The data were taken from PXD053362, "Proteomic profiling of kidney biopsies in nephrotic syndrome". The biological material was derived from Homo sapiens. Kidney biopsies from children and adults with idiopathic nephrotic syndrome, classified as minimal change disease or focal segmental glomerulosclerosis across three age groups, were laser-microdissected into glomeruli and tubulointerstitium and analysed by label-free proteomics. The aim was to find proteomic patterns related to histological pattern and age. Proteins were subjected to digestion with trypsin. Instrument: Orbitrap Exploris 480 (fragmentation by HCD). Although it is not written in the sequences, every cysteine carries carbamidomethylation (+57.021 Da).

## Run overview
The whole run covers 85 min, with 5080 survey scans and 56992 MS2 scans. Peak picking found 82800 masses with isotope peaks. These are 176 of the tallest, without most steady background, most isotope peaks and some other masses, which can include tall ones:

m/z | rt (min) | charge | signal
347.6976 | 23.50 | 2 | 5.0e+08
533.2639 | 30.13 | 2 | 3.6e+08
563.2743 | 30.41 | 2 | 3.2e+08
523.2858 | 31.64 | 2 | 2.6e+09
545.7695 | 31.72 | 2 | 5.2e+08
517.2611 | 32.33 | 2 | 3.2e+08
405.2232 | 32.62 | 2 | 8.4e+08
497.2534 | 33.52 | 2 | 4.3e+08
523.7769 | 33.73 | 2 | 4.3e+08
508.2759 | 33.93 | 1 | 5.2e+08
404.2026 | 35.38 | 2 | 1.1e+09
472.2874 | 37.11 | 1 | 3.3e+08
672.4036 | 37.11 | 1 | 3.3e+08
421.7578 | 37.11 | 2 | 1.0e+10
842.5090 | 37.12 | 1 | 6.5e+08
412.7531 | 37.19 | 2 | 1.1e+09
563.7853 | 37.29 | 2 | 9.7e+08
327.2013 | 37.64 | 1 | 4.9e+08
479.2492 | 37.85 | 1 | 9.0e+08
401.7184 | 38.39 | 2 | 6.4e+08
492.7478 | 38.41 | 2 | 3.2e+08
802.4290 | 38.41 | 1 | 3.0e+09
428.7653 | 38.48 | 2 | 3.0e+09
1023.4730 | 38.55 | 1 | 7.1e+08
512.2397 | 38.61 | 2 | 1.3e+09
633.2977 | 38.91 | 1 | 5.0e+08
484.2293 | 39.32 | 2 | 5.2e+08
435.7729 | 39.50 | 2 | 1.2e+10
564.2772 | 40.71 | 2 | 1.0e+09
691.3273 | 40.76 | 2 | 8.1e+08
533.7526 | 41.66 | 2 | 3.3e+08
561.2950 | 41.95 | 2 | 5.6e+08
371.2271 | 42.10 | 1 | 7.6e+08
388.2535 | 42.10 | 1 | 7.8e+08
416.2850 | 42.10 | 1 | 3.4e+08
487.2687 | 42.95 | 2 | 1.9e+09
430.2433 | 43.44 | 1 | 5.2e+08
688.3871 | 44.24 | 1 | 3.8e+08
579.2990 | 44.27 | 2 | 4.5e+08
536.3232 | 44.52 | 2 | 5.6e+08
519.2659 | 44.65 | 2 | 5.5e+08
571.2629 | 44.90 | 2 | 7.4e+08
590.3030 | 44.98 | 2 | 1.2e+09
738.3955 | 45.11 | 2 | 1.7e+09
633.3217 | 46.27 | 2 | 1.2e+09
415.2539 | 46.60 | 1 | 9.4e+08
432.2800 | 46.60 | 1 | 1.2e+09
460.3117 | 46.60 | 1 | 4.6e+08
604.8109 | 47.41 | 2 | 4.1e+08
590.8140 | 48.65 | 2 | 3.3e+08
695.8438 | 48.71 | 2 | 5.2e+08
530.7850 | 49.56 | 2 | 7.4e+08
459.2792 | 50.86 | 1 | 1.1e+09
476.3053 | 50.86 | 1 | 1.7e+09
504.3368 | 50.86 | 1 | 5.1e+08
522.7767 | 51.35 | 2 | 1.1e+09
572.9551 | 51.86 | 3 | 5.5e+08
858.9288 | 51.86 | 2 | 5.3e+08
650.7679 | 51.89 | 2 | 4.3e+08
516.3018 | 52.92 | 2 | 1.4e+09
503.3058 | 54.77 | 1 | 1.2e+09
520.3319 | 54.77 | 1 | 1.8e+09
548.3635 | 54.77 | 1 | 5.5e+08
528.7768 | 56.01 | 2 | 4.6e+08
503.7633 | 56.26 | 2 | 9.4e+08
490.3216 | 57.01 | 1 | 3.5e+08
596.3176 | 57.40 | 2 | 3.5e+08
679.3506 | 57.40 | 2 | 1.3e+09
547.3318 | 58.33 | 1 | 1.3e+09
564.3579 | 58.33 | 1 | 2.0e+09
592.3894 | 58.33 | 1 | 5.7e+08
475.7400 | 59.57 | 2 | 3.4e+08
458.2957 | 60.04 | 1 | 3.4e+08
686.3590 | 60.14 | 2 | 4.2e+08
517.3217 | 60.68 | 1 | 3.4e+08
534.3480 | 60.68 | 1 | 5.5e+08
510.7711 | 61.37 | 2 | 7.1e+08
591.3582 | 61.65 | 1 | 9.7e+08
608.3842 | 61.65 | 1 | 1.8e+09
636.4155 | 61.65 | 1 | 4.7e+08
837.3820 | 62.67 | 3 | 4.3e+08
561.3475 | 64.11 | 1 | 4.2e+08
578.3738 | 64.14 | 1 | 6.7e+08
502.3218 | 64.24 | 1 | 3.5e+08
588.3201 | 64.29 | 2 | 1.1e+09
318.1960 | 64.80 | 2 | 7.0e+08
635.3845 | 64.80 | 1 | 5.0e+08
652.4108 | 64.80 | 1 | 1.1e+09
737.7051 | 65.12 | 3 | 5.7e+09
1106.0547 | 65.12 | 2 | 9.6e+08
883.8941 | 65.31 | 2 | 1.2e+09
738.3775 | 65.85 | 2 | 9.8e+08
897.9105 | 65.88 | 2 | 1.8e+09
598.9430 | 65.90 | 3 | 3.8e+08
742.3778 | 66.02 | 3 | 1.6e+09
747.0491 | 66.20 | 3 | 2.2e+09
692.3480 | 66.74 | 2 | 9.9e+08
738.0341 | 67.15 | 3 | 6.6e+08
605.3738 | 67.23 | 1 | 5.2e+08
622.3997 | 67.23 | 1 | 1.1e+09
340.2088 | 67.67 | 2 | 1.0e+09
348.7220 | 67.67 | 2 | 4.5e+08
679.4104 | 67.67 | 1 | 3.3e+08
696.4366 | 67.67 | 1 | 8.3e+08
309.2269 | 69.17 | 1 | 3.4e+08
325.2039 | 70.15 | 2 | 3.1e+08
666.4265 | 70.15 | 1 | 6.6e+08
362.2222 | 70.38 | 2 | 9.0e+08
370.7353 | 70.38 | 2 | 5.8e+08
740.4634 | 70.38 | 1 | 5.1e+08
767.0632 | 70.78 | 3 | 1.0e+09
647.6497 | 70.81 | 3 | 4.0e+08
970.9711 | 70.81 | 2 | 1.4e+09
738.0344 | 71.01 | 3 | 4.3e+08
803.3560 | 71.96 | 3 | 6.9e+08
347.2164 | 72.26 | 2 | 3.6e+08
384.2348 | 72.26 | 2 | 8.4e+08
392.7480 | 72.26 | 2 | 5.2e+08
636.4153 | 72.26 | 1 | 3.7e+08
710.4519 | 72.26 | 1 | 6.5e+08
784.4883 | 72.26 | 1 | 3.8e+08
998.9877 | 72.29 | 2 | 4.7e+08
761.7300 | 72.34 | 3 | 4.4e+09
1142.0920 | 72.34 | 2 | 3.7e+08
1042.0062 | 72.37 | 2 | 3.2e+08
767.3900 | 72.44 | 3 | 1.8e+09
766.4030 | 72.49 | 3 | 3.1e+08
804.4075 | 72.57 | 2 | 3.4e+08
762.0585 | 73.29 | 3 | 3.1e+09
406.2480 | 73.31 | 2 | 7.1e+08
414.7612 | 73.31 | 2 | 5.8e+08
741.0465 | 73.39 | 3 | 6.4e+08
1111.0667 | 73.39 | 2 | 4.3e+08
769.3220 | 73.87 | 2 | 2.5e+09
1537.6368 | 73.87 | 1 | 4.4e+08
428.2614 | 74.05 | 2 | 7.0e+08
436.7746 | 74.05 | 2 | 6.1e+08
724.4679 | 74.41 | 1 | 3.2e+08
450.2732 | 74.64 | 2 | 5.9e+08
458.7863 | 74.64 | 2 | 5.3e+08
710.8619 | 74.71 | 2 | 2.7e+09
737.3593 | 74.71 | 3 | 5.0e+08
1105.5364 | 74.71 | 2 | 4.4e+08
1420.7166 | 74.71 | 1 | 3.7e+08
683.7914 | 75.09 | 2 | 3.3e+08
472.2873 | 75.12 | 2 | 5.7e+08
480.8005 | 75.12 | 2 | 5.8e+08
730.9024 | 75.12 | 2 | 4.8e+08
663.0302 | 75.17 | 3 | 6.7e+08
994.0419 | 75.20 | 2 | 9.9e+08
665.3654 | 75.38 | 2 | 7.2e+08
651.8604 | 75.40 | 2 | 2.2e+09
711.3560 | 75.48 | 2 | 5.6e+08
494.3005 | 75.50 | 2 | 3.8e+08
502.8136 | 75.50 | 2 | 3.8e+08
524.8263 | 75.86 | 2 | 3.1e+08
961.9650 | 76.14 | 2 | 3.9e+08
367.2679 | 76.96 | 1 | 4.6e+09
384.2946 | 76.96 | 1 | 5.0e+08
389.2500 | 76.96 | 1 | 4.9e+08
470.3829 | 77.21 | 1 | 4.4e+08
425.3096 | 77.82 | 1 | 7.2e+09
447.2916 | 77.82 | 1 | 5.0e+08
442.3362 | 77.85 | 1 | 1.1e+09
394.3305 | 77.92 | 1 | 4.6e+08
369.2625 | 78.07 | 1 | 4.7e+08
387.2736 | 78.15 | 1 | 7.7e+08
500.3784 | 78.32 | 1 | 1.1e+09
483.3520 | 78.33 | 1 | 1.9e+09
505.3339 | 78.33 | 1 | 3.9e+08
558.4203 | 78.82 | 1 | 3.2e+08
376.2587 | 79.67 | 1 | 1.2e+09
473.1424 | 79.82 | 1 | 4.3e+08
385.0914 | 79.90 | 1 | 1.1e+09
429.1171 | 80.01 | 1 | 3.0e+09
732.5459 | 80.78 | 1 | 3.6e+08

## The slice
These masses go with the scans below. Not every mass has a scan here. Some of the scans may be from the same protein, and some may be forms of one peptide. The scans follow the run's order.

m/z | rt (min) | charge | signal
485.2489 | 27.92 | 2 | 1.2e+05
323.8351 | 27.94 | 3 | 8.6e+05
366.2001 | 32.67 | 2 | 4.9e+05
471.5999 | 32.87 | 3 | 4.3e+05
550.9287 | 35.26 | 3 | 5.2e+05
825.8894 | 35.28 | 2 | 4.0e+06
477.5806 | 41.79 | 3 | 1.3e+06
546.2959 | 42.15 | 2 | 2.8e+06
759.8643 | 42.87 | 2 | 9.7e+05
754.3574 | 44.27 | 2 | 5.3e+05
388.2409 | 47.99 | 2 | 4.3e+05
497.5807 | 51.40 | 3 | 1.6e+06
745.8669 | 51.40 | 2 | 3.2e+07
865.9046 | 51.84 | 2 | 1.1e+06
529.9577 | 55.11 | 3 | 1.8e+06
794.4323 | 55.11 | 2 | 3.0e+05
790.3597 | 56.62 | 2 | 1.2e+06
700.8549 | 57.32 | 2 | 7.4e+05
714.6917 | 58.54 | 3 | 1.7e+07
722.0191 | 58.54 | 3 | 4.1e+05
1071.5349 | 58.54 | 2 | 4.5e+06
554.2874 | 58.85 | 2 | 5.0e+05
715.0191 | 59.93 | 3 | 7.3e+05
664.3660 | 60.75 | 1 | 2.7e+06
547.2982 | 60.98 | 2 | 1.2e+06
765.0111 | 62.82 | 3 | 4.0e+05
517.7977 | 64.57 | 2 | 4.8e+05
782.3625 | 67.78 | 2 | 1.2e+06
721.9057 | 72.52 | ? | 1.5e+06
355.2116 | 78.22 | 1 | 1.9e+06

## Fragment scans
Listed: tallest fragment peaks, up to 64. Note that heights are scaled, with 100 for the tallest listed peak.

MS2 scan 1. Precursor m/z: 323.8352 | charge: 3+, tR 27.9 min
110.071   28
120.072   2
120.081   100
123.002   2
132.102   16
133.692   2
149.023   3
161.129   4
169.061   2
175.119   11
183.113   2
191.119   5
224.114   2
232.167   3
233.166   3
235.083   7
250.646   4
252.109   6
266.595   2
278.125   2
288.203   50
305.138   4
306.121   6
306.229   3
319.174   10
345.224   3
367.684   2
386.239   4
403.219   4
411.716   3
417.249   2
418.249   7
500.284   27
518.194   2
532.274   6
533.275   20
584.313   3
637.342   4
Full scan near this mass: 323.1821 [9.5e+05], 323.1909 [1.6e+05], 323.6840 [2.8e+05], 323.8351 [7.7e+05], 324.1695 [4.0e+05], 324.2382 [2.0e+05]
Sequences that fit:
1. FANHPDLR: 98%
Protein: NADH dehydrogenase [ubiquinone] iron-sulfur protein 3, mitochondrial (NDUFS3, O75489)
Explained peaks: imm(H) 110.071, imm(F) 120.081, y1 175.119, a2 191.119, int. NH-CO 224.114, y4++ 250.646, int. NH 252.109, y2 288.203, y5++ 319.174, y6-NH3++ 367.684, y7++ 411.716, y4 500.284, y5 637.342

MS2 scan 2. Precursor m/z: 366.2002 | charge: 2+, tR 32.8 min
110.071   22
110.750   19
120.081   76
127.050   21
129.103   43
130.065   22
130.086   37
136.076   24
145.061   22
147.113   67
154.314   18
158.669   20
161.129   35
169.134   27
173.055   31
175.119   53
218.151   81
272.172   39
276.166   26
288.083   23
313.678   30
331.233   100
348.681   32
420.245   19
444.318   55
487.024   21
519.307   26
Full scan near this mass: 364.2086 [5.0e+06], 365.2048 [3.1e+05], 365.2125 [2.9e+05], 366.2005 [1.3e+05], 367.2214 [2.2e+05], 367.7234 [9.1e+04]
Sequences that fit:
1. DDGILAK: 95%
Protein: Pyruvate dehydrogenase protein X component, mitochondrial (PDHX, O00330)
Explained peaks: y1-H2O 129.103, y1-NH3 130.086, y1 147.113, y2 218.151, b3 288.083, y3 331.233, y4 444.318

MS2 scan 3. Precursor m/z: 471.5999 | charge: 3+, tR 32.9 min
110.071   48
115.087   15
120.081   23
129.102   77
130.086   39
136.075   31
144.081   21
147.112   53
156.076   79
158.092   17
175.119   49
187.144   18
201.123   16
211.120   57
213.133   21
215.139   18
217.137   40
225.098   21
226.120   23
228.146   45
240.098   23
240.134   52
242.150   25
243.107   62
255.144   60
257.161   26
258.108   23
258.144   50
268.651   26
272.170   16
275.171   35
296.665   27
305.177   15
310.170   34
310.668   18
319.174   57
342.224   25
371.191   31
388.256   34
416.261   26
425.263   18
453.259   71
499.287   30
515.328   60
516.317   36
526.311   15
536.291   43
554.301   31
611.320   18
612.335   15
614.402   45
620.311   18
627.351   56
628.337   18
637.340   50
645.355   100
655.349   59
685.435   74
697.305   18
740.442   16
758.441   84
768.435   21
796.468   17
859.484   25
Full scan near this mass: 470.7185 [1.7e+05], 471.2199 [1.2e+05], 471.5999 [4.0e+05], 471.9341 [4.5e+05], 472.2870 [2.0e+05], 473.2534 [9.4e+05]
Sequences that fit:
1. NAALRELEDLLR: 45%
2. NAALREELDLLR: 25%
The order of two neighbouring residues is in doubt.
Explained peaks, assuming the first: a2 158.092, y1 175.119, b3-NH3 240.098, b5-NH3++ 255.144, b6-H2O++ 319.174, y4-NH3 499.287, y4 516.317, b5 526.311, b10-H2O++ 554.301, b11-NH3++ 611.320, y5-H2O 627.351, y5-NH3 628.337, b6-H2O 637.340, y5 645.355, b6 655.349, y6-H2O 740.442, y6 758.441, b7 768.435

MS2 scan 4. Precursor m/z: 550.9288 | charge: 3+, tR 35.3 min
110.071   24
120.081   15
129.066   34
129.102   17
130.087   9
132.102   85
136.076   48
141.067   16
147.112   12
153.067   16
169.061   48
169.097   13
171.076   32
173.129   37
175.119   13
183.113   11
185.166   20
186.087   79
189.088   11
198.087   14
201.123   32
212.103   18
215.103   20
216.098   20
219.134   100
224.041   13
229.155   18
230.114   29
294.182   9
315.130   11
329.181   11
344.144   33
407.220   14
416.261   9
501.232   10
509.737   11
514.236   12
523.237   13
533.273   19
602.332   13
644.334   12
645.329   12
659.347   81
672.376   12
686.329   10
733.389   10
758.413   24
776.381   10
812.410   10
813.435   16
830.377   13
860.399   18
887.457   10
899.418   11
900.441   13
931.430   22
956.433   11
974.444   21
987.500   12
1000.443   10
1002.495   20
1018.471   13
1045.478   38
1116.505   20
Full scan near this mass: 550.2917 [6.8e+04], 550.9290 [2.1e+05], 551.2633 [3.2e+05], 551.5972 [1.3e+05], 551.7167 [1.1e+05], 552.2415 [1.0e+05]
Sequences that fit:
1. GQYVHTGSSGAASTQSL: 99%
Protein: Fructose-bisphosphate aldolase B (ALDOB, P05062)
Explained peaks: imm(H) 110.071, int. GA 129.066, y1 132.102, imm(Y) 136.076, b2-NH3 169.061, int. ST-H2O 171.076, b2 186.087, int. ST 189.088, int. QS-H2O 198.087, y2-H2O 201.123, int. TQ-H2O 212.103, int. QS 216.098, y2 219.134, int. TQ 230.114, y3-H2O 329.181, b11-H2O++ 514.236, b11++ 523.237, b6 686.329, b8 830.377, b10-H2O 956.433, b10 974.444, b11 1045.478, b12 1116.505

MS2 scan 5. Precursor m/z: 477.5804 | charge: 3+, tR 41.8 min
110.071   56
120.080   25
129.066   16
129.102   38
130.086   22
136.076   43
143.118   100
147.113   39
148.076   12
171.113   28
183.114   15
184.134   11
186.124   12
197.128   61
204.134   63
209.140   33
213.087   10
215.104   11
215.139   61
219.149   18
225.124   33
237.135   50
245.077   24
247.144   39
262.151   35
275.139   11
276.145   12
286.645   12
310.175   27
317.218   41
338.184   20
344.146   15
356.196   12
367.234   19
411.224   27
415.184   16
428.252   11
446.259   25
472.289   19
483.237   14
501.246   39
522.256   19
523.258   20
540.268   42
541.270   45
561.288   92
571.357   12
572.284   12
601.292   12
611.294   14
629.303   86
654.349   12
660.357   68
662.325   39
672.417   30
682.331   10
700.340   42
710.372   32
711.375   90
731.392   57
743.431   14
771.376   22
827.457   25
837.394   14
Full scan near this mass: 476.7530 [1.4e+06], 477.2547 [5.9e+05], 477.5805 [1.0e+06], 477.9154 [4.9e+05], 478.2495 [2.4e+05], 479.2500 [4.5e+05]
Sequences that fit:
1. HVTYAGAAVDELGK: 99%
Protein: Phosphatidylethanolamine-binding protein 1 (PEBP1, P30086)
Explained peaks: imm(H) 110.071, int. AG 129.066, y1-H2O 129.102, y1-NH3 130.086, imm(Y) 136.076, int. AV-CO 143.118, y1 147.113, int. AV 171.113, y2-H2O 186.124, y2 204.134, a2 209.140, int. VD 215.104, b2 237.135, int. DE 245.077, b5++ 286.645, y3 317.218, b3 338.184, int. VDE 344.146, int. AVDE 415.184, y4-H2O 428.252, y4 446.259, b4-H2O 483.237, b4 501.246, y5 561.288, b5 572.284, b6-H2O 611.294, b6 629.303, y6 660.357, b7-H2O 682.331, b7 700.340, y7 731.392, b8 771.376

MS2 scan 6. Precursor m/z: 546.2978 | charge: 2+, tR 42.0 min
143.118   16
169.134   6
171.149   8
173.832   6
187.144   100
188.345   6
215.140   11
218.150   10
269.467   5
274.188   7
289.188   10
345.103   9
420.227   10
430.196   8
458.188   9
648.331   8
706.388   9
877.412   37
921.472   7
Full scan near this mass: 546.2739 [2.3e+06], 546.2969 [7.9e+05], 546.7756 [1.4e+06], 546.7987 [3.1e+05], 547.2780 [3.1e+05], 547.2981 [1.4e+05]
Sequences that fit: unassigned

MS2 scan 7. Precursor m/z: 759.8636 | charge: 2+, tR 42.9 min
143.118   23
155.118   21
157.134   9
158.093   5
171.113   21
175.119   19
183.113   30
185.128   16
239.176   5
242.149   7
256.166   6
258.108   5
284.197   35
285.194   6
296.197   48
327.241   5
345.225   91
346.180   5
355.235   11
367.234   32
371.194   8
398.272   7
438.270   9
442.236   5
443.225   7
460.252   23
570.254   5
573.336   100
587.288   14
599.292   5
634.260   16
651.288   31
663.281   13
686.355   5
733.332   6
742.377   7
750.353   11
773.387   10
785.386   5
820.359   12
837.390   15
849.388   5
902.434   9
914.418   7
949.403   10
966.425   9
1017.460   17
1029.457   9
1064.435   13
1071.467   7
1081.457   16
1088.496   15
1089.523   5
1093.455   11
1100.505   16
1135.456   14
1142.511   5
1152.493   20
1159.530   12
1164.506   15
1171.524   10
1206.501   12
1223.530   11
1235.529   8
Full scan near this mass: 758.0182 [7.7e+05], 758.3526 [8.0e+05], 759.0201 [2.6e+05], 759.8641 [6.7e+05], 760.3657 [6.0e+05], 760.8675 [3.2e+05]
Sequences that fit:
1. GILAADESVGT[+27.9949]MGNR: 85%
Protein: Fructose-bisphosphate aldolase B (ALDOB, P05062)
Explained peaks: a2 143.118, y1-NH3 158.093, b2 171.113, y1 175.119, b3 284.197, a4 327.241, y3 346.180, b4 355.235, y6 663.281, y8 849.388, y10 1093.455, y11 1164.506, y12 1235.529

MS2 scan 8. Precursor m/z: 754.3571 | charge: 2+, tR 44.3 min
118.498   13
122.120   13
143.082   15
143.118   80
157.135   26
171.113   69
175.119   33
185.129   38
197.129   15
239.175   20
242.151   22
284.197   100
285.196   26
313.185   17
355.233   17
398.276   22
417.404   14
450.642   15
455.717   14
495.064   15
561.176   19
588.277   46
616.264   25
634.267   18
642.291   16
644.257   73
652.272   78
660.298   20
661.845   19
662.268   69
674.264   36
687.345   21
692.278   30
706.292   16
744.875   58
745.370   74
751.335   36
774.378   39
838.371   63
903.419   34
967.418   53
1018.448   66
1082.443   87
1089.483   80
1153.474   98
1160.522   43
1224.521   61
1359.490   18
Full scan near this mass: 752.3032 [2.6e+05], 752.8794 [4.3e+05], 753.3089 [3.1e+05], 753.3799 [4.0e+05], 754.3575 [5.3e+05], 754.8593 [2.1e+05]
Against scan 7, this peptide measures about 11.01 Da lighter. Recurring here: scan 7's b2, b3, b4 and y1. Moved by the same mass: scan 7's y6 to 652.272, y8 to 838.371, y10 to 1082.443, y11 to 1153.474, y12 to 1224.521.
Sequences that fit:
1. GILAADESVGTM[+15.9949]GN[+0.9840]R: 90%
Protein: Fructose-bisphosphate aldolase B (ALDOB, P05062)
Explained peaks: int. AA 143.082, a2 143.118, int. LA-CO 157.135, b2 171.113, y1 175.119, int. LA 185.129, b3 284.197, b4 355.233, y6-CH4SO 588.277, y6-H2O 634.267, y6 652.272, y13-H2O++ 660.298, y7-CH4SO 687.345, y7 751.335, y8-CH4SO 774.378, y8 838.371, y9-CH4SO 903.419, y9 967.418, y10-CH4SO 1018.448, y10 1082.443, y11-CH4SO 1089.483, y11 1153.474, y12-CH4SO 1160.522, y12 1224.521

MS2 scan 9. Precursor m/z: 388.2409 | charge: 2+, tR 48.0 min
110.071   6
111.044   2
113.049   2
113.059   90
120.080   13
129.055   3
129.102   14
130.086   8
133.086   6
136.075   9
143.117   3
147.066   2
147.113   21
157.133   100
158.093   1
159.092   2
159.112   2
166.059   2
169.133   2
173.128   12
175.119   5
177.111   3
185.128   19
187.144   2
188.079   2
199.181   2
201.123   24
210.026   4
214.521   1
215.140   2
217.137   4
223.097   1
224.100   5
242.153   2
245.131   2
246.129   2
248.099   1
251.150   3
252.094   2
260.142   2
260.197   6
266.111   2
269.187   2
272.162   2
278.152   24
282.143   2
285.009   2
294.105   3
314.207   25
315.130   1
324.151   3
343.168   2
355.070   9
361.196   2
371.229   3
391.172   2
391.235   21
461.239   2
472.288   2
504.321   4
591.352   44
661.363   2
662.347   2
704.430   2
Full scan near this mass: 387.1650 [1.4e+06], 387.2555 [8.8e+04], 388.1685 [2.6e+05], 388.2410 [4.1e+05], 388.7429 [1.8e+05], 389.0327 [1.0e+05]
Sequences that fit:
1. AISILMK: 99%
Protein: L-lactate dehydrogenase A chain (LDHA, P00338) (or a close relative)
Explained peaks: y1-H2O 129.102, y1-NH3 130.086, y1 147.113, a2 157.133, int. IS-CO 173.128, b2 185.128, int. IS 201.123, int. LM-CO 217.137, int. LM 245.131, y2-H2O 260.142, b3 272.162, y2 278.152, int. ISI 314.207, y3 391.235, y4 504.321, y5 591.352, y6 704.430

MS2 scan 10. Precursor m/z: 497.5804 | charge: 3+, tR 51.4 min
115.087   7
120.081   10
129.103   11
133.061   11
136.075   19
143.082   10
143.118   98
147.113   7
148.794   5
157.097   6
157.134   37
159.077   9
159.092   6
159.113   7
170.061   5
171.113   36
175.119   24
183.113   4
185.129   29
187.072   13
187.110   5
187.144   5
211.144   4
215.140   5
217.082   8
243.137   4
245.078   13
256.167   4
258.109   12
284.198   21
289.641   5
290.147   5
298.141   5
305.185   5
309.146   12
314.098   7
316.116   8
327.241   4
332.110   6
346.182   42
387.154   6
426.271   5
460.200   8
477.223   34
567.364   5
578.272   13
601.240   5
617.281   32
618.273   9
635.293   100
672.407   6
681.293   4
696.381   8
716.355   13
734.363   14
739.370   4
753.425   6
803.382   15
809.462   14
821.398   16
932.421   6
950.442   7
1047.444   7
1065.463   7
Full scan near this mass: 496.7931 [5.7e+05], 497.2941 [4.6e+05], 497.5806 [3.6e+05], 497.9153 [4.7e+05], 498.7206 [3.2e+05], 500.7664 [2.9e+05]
Compared with scan 7, this peptide measures about 27.99 Da lighter. The peaks in common include scan 7's b2, b3, y1 and y3. Moved by the same mass: that scan's y6 to 635.293, y8 to 821.398, y10 to 1065.463.
Sequences that fit:
1. GILAADESVGTMGNR: 99%
Protein: Fructose-bisphosphate aldolase B (ALDOB, P05062)
Explained peaks: int. AA-CO 115.087, int. VG-CO 129.103, int. AA 143.082, a2 143.118, int. VG 157.097, int. LA-CO 157.134, int. GT 159.077, int. SV-CO 159.113, b2 171.113, y1 175.119, int. LA 185.129, int. AD 187.072, int. SV 187.110, int. ES 217.082, int. DE 245.078, int. LAA 256.167, int. AAD 258.109, b3 284.198, y5++ 289.641, y6-H2O++ 309.146, int. DES-H2O 314.098, int. ADE 316.116, int. DES 332.110, y3 346.182, int. AADE 387.154, b5 426.271, y4-NH3 460.200, y4 477.223, y5 578.272, y6-H2O 617.281, y6-NH3 618.273, y6 635.293, y7-H2O 716.355, y7 734.363, b8-H2O 739.370, y8-H2O 803.382, y8 821.398, y9-H2O 932.421, y9 950.442, y10-H2O 1047.444, y10 1065.463

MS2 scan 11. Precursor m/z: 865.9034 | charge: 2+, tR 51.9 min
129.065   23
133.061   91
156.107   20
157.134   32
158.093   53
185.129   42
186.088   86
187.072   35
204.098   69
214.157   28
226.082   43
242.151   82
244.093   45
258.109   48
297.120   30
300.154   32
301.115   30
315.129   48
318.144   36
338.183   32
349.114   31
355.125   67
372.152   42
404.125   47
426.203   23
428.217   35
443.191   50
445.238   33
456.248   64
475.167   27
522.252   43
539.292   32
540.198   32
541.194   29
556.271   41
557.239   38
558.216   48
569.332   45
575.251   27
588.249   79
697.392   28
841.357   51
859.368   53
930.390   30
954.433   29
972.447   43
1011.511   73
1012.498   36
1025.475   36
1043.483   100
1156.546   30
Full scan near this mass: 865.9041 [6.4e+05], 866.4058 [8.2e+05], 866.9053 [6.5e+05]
Sequences that fit:
1. IADQCPSSLAIQENAN: 99%
Protein: Fructose-bisphosphate aldolase B (ALDOB, P05062)
Explained peaks: y1 133.061, a2 157.134, b2 185.129, y2-H2O 186.088, y2-NH3 187.072, y2 204.098, int. IQ-CO 214.157, int. IQ 242.151, int. DQ 244.093, int. QE 258.109, b3 300.154, y3-NH3 301.115, int. ADQ 315.129, y3 318.144, int. QEN 372.152, int. DQC 404.125, b4 428.217, int. QENA 443.191, int. PSSLA 456.248, y5-H2O 557.239, y5-NH3 558.216, int. PSSLAI 569.332, y5 575.251, b5 588.249, b8-H2O 841.357, b8 859.368, b9-H2O 954.433, b9 972.447, b10-H2O 1025.475, b10 1043.483, b11 1156.546

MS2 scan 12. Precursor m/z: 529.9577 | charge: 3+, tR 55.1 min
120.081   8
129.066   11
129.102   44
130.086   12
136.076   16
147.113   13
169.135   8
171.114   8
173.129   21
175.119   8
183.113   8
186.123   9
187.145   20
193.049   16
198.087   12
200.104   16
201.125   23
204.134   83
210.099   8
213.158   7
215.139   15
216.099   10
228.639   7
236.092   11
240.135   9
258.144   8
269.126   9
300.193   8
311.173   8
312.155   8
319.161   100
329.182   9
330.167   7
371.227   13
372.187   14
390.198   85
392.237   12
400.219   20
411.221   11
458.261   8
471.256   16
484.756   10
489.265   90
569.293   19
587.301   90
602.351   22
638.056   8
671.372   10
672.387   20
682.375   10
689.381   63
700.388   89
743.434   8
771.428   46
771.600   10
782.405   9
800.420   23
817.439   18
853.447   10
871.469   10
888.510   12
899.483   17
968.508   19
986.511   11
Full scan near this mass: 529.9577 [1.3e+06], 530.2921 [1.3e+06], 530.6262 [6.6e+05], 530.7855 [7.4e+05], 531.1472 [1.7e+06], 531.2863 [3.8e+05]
Sequences that fit:
1. KELSEIAQSIVAN[+0.9840]GK: 99%
Protein: Fructose-bisphosphate aldolase B (ALDOB, P05062)
Explained peaks: y1-H2O 129.102, y1-NH3 130.086, y1 147.113, int. VA 171.114, int. LS-CO 173.129, int. LS-H2O 183.113, y2-H2O 186.123, int. QS-H2O 198.087, int. AQ 200.104, int. LS 201.125, y2 204.134, int. IV 213.158, int. QS 216.099, b2-H2O 240.135, b2 258.144, int. SIV 300.193, int. QSI-H2O 311.173, int. ELS-H2O 312.155, y3 319.161, int. QSI 329.182, int. ELS 330.167, b3 371.227, y4-H2O 372.187, y4 390.198, y8-H2O++ 400.219, b4 458.261, b9-H2O++ 484.756, y5 489.265, b5-H2O 569.293, b5 587.301, y6 602.351, y7-H2O 671.372, a6 672.387, b6-H2O 682.375, y7 689.381, b6 700.388, b7 771.428, y8-NH3 800.420, y8 817.439, b8 899.483, b9-H2O 968.508, b9 986.511

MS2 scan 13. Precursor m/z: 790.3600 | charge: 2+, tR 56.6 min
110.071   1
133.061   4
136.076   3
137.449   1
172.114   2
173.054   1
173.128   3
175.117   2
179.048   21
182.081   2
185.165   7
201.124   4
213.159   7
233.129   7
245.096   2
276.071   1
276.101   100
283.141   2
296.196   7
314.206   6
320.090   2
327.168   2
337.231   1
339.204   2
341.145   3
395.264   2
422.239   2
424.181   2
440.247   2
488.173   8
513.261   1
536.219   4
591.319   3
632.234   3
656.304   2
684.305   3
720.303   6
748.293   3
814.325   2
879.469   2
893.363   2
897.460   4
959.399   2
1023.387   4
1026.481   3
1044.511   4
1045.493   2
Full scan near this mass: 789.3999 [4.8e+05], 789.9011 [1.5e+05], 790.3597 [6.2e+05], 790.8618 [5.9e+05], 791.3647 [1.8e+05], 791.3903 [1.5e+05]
Sequences that fit:
1. IVTVGSPAGDM[+15.9949]PYPC: 98%
Protein: 11-beta-hydroxysteroid dehydrogenase type 2 (HSD11B2, P80365)
Explained peaks: imm(Y) 136.076, int. GD 173.054, int. VT-CO 173.128, y1 179.048, a2 185.165, int. VT 201.124, b2 213.159, int. M[+15.9949]P 245.096, y2 276.101, b3-H2O 296.196, b3 314.206, int. GDM[+15.9949] 320.090, int. PAGD 341.145, b4-H2O 395.264, y4 536.219, b10 897.460, y9 1023.387, b11-H2O 1026.481, b11 1044.511

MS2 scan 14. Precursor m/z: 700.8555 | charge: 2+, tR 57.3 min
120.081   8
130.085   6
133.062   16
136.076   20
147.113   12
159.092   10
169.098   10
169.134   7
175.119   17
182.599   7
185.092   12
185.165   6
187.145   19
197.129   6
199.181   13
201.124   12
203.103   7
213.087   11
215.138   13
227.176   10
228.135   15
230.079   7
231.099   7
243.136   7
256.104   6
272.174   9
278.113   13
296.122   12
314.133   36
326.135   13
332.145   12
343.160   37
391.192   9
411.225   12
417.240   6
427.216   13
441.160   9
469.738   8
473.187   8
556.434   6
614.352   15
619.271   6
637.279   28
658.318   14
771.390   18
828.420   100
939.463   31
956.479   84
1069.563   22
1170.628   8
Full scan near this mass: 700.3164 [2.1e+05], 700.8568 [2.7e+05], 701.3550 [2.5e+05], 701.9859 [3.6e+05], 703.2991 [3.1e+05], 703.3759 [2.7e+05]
Sequences that fit:
1. ETTIQGLD[-18.0106]GLSER: 80%
Protein: Fructose-bisphosphate aldolase B (ALDOB, P05062), if the peptide is right
Explained peaks: y1 175.119, int. TI-CO 187.145, int. TI-H2O 197.129, int. LS 201.124, a2 203.103, b2-H2O 213.087, int. TI 215.138, b2 231.099, b3-H2O 314.133, b3 332.145, y3 391.192, b4-H2O 427.216, y9-H2O++ 469.738, y6 658.318, y7 771.390, y8 828.420, y9-NH3 939.463, y9 956.479, y10 1069.563, y11 1170.628

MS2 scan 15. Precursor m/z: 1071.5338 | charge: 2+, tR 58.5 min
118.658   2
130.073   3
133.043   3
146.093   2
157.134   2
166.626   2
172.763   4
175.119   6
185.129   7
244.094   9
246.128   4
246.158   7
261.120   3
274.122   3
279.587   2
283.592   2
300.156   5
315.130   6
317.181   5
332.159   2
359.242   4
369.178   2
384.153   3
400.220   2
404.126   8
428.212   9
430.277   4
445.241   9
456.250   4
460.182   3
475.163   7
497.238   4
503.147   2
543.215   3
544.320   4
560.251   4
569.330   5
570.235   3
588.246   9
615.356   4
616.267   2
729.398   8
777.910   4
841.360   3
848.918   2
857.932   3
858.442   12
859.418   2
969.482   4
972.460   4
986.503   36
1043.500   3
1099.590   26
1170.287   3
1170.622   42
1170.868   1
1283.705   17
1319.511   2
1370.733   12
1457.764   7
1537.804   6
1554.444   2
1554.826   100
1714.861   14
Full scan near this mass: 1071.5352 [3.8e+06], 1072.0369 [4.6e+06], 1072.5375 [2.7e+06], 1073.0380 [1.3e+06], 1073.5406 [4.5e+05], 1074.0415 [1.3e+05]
Against scan 11, this peptide measures about 411.26 Da heavier. Recurring here: that scan's b2, b3, b4, b5, b9 and b10. Shifted by that mass: that scan's y1 to 544.320 (y5 here), y2 to 615.356 (y6 here), y3 to 729.398 (y7 here), y5 to 986.503 (y9 here).
Sequences that fit:
1. IADQCPSSLAIQENANALAR: 99%
Protein: Fructose-bisphosphate aldolase B (ALDOB, P05062)
Explained peaks: imm(C(cam)) 133.043, a2 157.134, y1 175.119, b2 185.129, int. DQ 244.094, y2 246.158, b3 300.156, int. ADQ 315.130, y3 359.242, a4 400.220, int. DQC 404.126, b4 428.212, y4 430.277, int. ADQC 475.163, y5 544.320, a5 560.251, int. PSSLAI 569.330, b5-H2O 570.235, b5 588.246, y6 615.356, y7 729.398, y15++ 777.910, b8-H2O 841.360, y16-H2O++ 848.918, y16++ 857.932, y8 858.442, y9-NH3 969.482, b9 972.460, y9 986.503, b10 1043.500, y10 1099.590, y11 1170.622, y12 1283.705, y13 1370.733, y14 1457.764, y15-NH3 1537.804, y15 1554.826, y16 1714.861

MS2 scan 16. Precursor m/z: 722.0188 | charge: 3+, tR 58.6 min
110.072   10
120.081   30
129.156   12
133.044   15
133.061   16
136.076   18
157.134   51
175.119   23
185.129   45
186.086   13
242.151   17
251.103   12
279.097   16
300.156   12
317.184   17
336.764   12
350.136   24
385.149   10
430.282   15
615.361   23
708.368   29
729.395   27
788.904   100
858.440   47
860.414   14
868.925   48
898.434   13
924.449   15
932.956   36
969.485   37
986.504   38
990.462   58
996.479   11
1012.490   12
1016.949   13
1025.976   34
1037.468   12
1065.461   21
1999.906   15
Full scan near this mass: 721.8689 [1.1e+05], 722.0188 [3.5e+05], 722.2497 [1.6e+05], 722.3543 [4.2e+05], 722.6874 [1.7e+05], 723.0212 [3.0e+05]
Sequences that fit: none found

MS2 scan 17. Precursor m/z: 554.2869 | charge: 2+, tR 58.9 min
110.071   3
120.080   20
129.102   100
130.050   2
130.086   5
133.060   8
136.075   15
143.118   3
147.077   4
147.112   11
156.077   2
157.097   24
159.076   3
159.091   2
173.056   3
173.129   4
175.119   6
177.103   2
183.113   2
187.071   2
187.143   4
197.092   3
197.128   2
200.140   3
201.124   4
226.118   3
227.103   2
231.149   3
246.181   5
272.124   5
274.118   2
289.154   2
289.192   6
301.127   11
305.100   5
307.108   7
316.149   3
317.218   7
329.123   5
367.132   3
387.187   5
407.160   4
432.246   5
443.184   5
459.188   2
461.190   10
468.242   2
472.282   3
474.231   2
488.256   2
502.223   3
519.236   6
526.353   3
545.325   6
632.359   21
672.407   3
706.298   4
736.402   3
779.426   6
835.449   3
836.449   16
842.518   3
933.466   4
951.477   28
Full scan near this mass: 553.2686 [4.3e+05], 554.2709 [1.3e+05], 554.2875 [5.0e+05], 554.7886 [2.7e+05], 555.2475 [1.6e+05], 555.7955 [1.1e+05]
Sequences that fit:
1. GVDGFSLDAVK: 99%
Protein: Amino acid transporter heavy chain SLC3A1 (SLC3A1, Q07837)
Explained peaks: imm(F) 120.080, a2 129.102, y1-NH3 130.086, y1 147.112, b2 157.097, int. DA-CO 159.076, int. DG 173.056, int. SL-CO 173.129, int. SL-H2O 183.113, int. DA 187.071, int. SL 201.124, y2 246.181, b3 272.124, int. SLD 316.149, y3 317.218, int. SLDA 387.187, y4 432.246, y5 545.325, y6 632.359, y7 779.426, y8 836.449, y9-H2O 933.466, y9 951.477

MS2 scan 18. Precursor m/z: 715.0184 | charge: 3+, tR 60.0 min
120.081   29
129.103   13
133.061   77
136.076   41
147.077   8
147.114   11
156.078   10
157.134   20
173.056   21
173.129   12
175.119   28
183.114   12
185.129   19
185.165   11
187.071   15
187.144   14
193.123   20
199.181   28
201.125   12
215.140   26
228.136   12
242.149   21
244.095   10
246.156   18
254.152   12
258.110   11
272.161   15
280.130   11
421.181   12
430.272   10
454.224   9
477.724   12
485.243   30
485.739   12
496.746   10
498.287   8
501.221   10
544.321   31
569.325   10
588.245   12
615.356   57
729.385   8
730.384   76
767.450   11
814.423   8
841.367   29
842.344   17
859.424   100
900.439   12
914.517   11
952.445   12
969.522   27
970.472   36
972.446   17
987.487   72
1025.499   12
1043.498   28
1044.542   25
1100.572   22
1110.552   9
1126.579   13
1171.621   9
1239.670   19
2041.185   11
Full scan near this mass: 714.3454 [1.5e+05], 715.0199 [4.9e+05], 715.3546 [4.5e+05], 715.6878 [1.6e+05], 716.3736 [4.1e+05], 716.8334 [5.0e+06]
Against scan 15, the neutral mass is about 0.98 Da heavier. Recurring here: scan 15's b2, b5, b9, y1, y2, y5 and y6. Moved by the same mass: that scan's y7 to 730.384, y8 to 859.424, y9 to 987.487, y10 to 1100.572.
Sequences that fit:
1. IADQCPSSLAIQEN[+0.9840]ANALAR: 99%
Protein: Fructose-bisphosphate aldolase B (ALDOB, P05062)
Explained peaks: a2 157.134, int. SL-CO 173.129, y1 175.119, int. SL-H2O 183.114, b2 185.129, int. AD 187.071, int. SL 201.125, int. IQ 242.149, int. DQ 244.095, y2 246.156, int. QE 258.110, a3 272.161, y9-H2O++ 485.243, y9-NH3++ 485.739, y5 544.321, b5 588.245, y6 615.356, y7 730.384, b8-NH3 842.344, y8 859.424, b9 972.446, y9 987.487, y10 1100.572

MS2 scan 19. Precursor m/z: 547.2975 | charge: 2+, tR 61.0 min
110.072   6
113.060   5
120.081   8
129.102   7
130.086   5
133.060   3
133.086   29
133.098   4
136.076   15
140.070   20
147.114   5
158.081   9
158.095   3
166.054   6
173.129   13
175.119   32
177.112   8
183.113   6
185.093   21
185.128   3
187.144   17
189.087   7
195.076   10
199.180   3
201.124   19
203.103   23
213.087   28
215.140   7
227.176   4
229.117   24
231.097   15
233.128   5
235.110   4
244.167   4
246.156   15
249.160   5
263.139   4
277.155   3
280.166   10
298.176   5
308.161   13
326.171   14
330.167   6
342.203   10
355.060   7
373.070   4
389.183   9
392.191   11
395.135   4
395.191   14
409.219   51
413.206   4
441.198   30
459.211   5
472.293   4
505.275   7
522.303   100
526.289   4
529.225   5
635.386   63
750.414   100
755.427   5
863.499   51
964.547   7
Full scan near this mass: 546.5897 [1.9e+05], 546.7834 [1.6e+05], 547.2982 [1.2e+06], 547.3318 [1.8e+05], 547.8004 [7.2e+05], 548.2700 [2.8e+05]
Sequences that fit:
1. ETLDILYAR: 99%
Protein: Citramalyl-CoA lyase, mitochondrial (CLYBL, Q8N0X4)
Explained peaks: imm(Y) 136.076, y1 175.119, int. TL-CO 187.144, int. IL-CO 199.180, int. LD-CO 201.124, a2 203.103, b2-H2O 213.087, int. TL 215.140, int. IL 227.176, int. LD 229.117, b2 231.097, y2 246.156, int. LY-CO 249.160, int. LY 277.155, b3-H2O 326.171, int. TLD 330.167, int. LDI 342.203, y3-NH3 392.191, y3 409.219, b4-H2O 441.198, b4 459.211, y4-NH3 505.275, y4 522.303, y5 635.386, y6 750.414, y7 863.499, y8 964.547

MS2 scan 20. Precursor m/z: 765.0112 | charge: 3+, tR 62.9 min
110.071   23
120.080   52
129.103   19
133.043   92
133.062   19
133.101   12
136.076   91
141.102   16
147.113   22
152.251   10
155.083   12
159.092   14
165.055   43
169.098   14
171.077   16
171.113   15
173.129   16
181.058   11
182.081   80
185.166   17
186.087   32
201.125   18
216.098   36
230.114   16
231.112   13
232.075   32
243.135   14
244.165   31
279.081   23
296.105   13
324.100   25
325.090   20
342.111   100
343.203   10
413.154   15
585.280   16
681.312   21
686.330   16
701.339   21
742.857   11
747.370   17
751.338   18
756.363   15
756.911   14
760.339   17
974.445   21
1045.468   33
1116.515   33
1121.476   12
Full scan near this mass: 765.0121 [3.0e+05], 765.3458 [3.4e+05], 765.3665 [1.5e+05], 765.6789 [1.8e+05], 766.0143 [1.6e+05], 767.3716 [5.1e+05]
Relative to scan 4, the neutral mass is about 642.25 Da heavier. Shared peaks include scan 4's b2, b6, b10, b11 and b12.
Sequences that fit:
1. GQYVHTGSSGAASTQSLFTACY: 90%
Protein: Fructose-bisphosphate aldolase B (ALDOB, P05062)
Explained peaks: imm(H) 110.071, imm(F) 120.080, imm(C(cam)) 133.043, imm(Y) 136.076, int. SL-CO 173.129, y1 182.081, b2 186.087, int. SL 201.125, int. QS 216.098, int. TQ 230.114, int. AC 232.075, y2-H2O 324.100, y2 342.111, y3 413.154, b5 585.280, b6 686.330, b16-H2O++ 751.338, b16++ 760.339, b10 974.445, b11 1045.468, b12 1116.515

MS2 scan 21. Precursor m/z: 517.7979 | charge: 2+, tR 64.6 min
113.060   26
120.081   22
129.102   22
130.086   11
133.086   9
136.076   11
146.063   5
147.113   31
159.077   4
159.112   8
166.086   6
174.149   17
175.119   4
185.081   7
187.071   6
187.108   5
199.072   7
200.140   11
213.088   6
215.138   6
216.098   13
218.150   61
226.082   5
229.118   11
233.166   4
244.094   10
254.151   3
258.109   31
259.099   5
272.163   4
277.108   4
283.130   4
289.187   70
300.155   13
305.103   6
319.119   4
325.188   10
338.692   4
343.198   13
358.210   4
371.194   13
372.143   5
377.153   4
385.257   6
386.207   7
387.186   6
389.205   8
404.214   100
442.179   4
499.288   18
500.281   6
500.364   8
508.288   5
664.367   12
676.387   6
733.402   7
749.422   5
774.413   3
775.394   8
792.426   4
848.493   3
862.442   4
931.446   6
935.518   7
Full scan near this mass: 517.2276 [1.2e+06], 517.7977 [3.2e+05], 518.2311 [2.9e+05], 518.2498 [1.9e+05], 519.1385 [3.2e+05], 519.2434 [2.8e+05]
Sequences that fit:
1. VSVNDFIIK: 80%
2. VSVIQDFVK: 5%
Different peptides fit this precursor.
Protein: Pyruvate dehydrogenase protein X component, mitochondrial (PDHX, O00330), if the peptide is right
Explained peaks, assuming the first: imm(F) 120.081, y1-H2O 129.102, y1-NH3 130.086, y1 147.113, a2 159.112, b2 187.108, y6 749.422, b7 775.394, y7 848.493, y8 935.518

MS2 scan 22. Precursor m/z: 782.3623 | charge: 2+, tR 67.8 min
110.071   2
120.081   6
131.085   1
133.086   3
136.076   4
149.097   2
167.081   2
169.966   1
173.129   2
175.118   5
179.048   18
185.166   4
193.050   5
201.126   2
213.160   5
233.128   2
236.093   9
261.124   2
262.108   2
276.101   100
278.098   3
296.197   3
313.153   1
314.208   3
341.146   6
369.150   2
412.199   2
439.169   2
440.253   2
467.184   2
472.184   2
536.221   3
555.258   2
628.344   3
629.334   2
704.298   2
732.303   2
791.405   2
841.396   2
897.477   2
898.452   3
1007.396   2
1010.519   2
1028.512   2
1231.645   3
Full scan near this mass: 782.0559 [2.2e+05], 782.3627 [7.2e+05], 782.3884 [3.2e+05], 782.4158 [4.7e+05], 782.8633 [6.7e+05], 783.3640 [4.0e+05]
Against scan 13, this peptide measures about 16.00 Da lighter. Recurring here: that scan's b2, b3, b10, y1, y2 and y4. Shifted by that mass: scan 13's b11 to 1028.512, y9 to 1007.396.
Sequences that fit:
1. IVTVGSPAGDMPYPC: 99%
Protein: 11-beta-hydroxysteroid dehydrogenase type 2 (HSD11B2, P80365)
Explained peaks: imm(Y) 136.076, int. VT-CO 173.129, y1 179.048, a2 185.166, int. VT 201.126, b2 213.160, int. PY-CO 233.128, int. PY 261.124, y2 276.101, b3-H2O 296.197, int. GSPA 313.153, b3 314.208, int. PAGD 341.146, y3 439.169, int. PAGDM 472.184, y4 536.221, b10 897.477, y9 1007.396, b11 1028.512

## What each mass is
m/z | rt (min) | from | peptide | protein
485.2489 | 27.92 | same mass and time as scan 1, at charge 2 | FANHPDLR | NDUFS3
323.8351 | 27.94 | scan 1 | FANHPDLR | NDUFS3
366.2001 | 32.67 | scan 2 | DDGILAK | PDHX
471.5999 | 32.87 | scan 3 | NAALRELEDLLR (only a guess) | -
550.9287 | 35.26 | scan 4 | GQYVHTGSSGAASTQSL | ALDOB
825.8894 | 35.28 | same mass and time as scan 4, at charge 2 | GQYVHTGSSGAASTQSL | ALDOB
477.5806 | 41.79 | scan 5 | HVTYAGAAVDELGK | PEBP1
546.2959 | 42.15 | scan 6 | unknown | -
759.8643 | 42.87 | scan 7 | GILAADESVGT[+27.9949]MGNR | ALDOB
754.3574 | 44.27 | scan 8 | GILAADESVGTM[+15.9949]GN[+0.9840]R | ALDOB
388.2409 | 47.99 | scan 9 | AISILMK | LDHA (or a close relative)
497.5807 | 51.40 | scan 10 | GILAADESVGTMGNR | ALDOB
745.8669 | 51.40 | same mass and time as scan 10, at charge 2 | GILAADESVGTMGNR | ALDOB
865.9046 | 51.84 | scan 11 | IADQCPSSLAIQENAN | ALDOB
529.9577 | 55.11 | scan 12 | KELSEIAQSIVAN[+0.9840]GK | ALDOB
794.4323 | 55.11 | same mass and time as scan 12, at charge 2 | KELSEIAQSIVAN[+0.9840]GK | ALDOB
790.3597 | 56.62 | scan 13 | IVTVGSPAGDM[+15.9949]PYPC | HSD11B2
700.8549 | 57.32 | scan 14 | ETTIQGLD[-18.0106]GLSER (uncertain) | ALDOB, if the peptide is right
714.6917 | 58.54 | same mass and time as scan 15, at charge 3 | IADQCPSSLAIQENANALAR | ALDOB
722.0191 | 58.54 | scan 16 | unknown | -
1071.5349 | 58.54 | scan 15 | IADQCPSSLAIQENANALAR | ALDOB
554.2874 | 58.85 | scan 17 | GVDGFSLDAVK | SLC3A1
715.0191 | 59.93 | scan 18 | IADQCPSSLAIQEN[+0.9840]ANALAR | ALDOB
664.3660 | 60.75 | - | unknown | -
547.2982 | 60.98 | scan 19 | ETLDILYAR | CLYBL
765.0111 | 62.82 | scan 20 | GQYVHTGSSGAASTQSLFTACY | ALDOB
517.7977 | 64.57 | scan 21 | VSVNDFIIK (uncertain) | PDHX, if the peptide is right
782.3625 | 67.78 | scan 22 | IVTVGSPAGDMPYPC | HSD11B2
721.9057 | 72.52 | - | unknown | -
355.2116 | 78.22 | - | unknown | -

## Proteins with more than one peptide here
- Scans 4, 7, 8, 10, 11, 12, 15, 18 and 20: 6 peptides of Fructose-bisphosphate aldolase B (ALDOB, P05062). These scans cover residues 14-43, 154-173 and 341-362 of its 364 residues. Scan 14 may belong here too.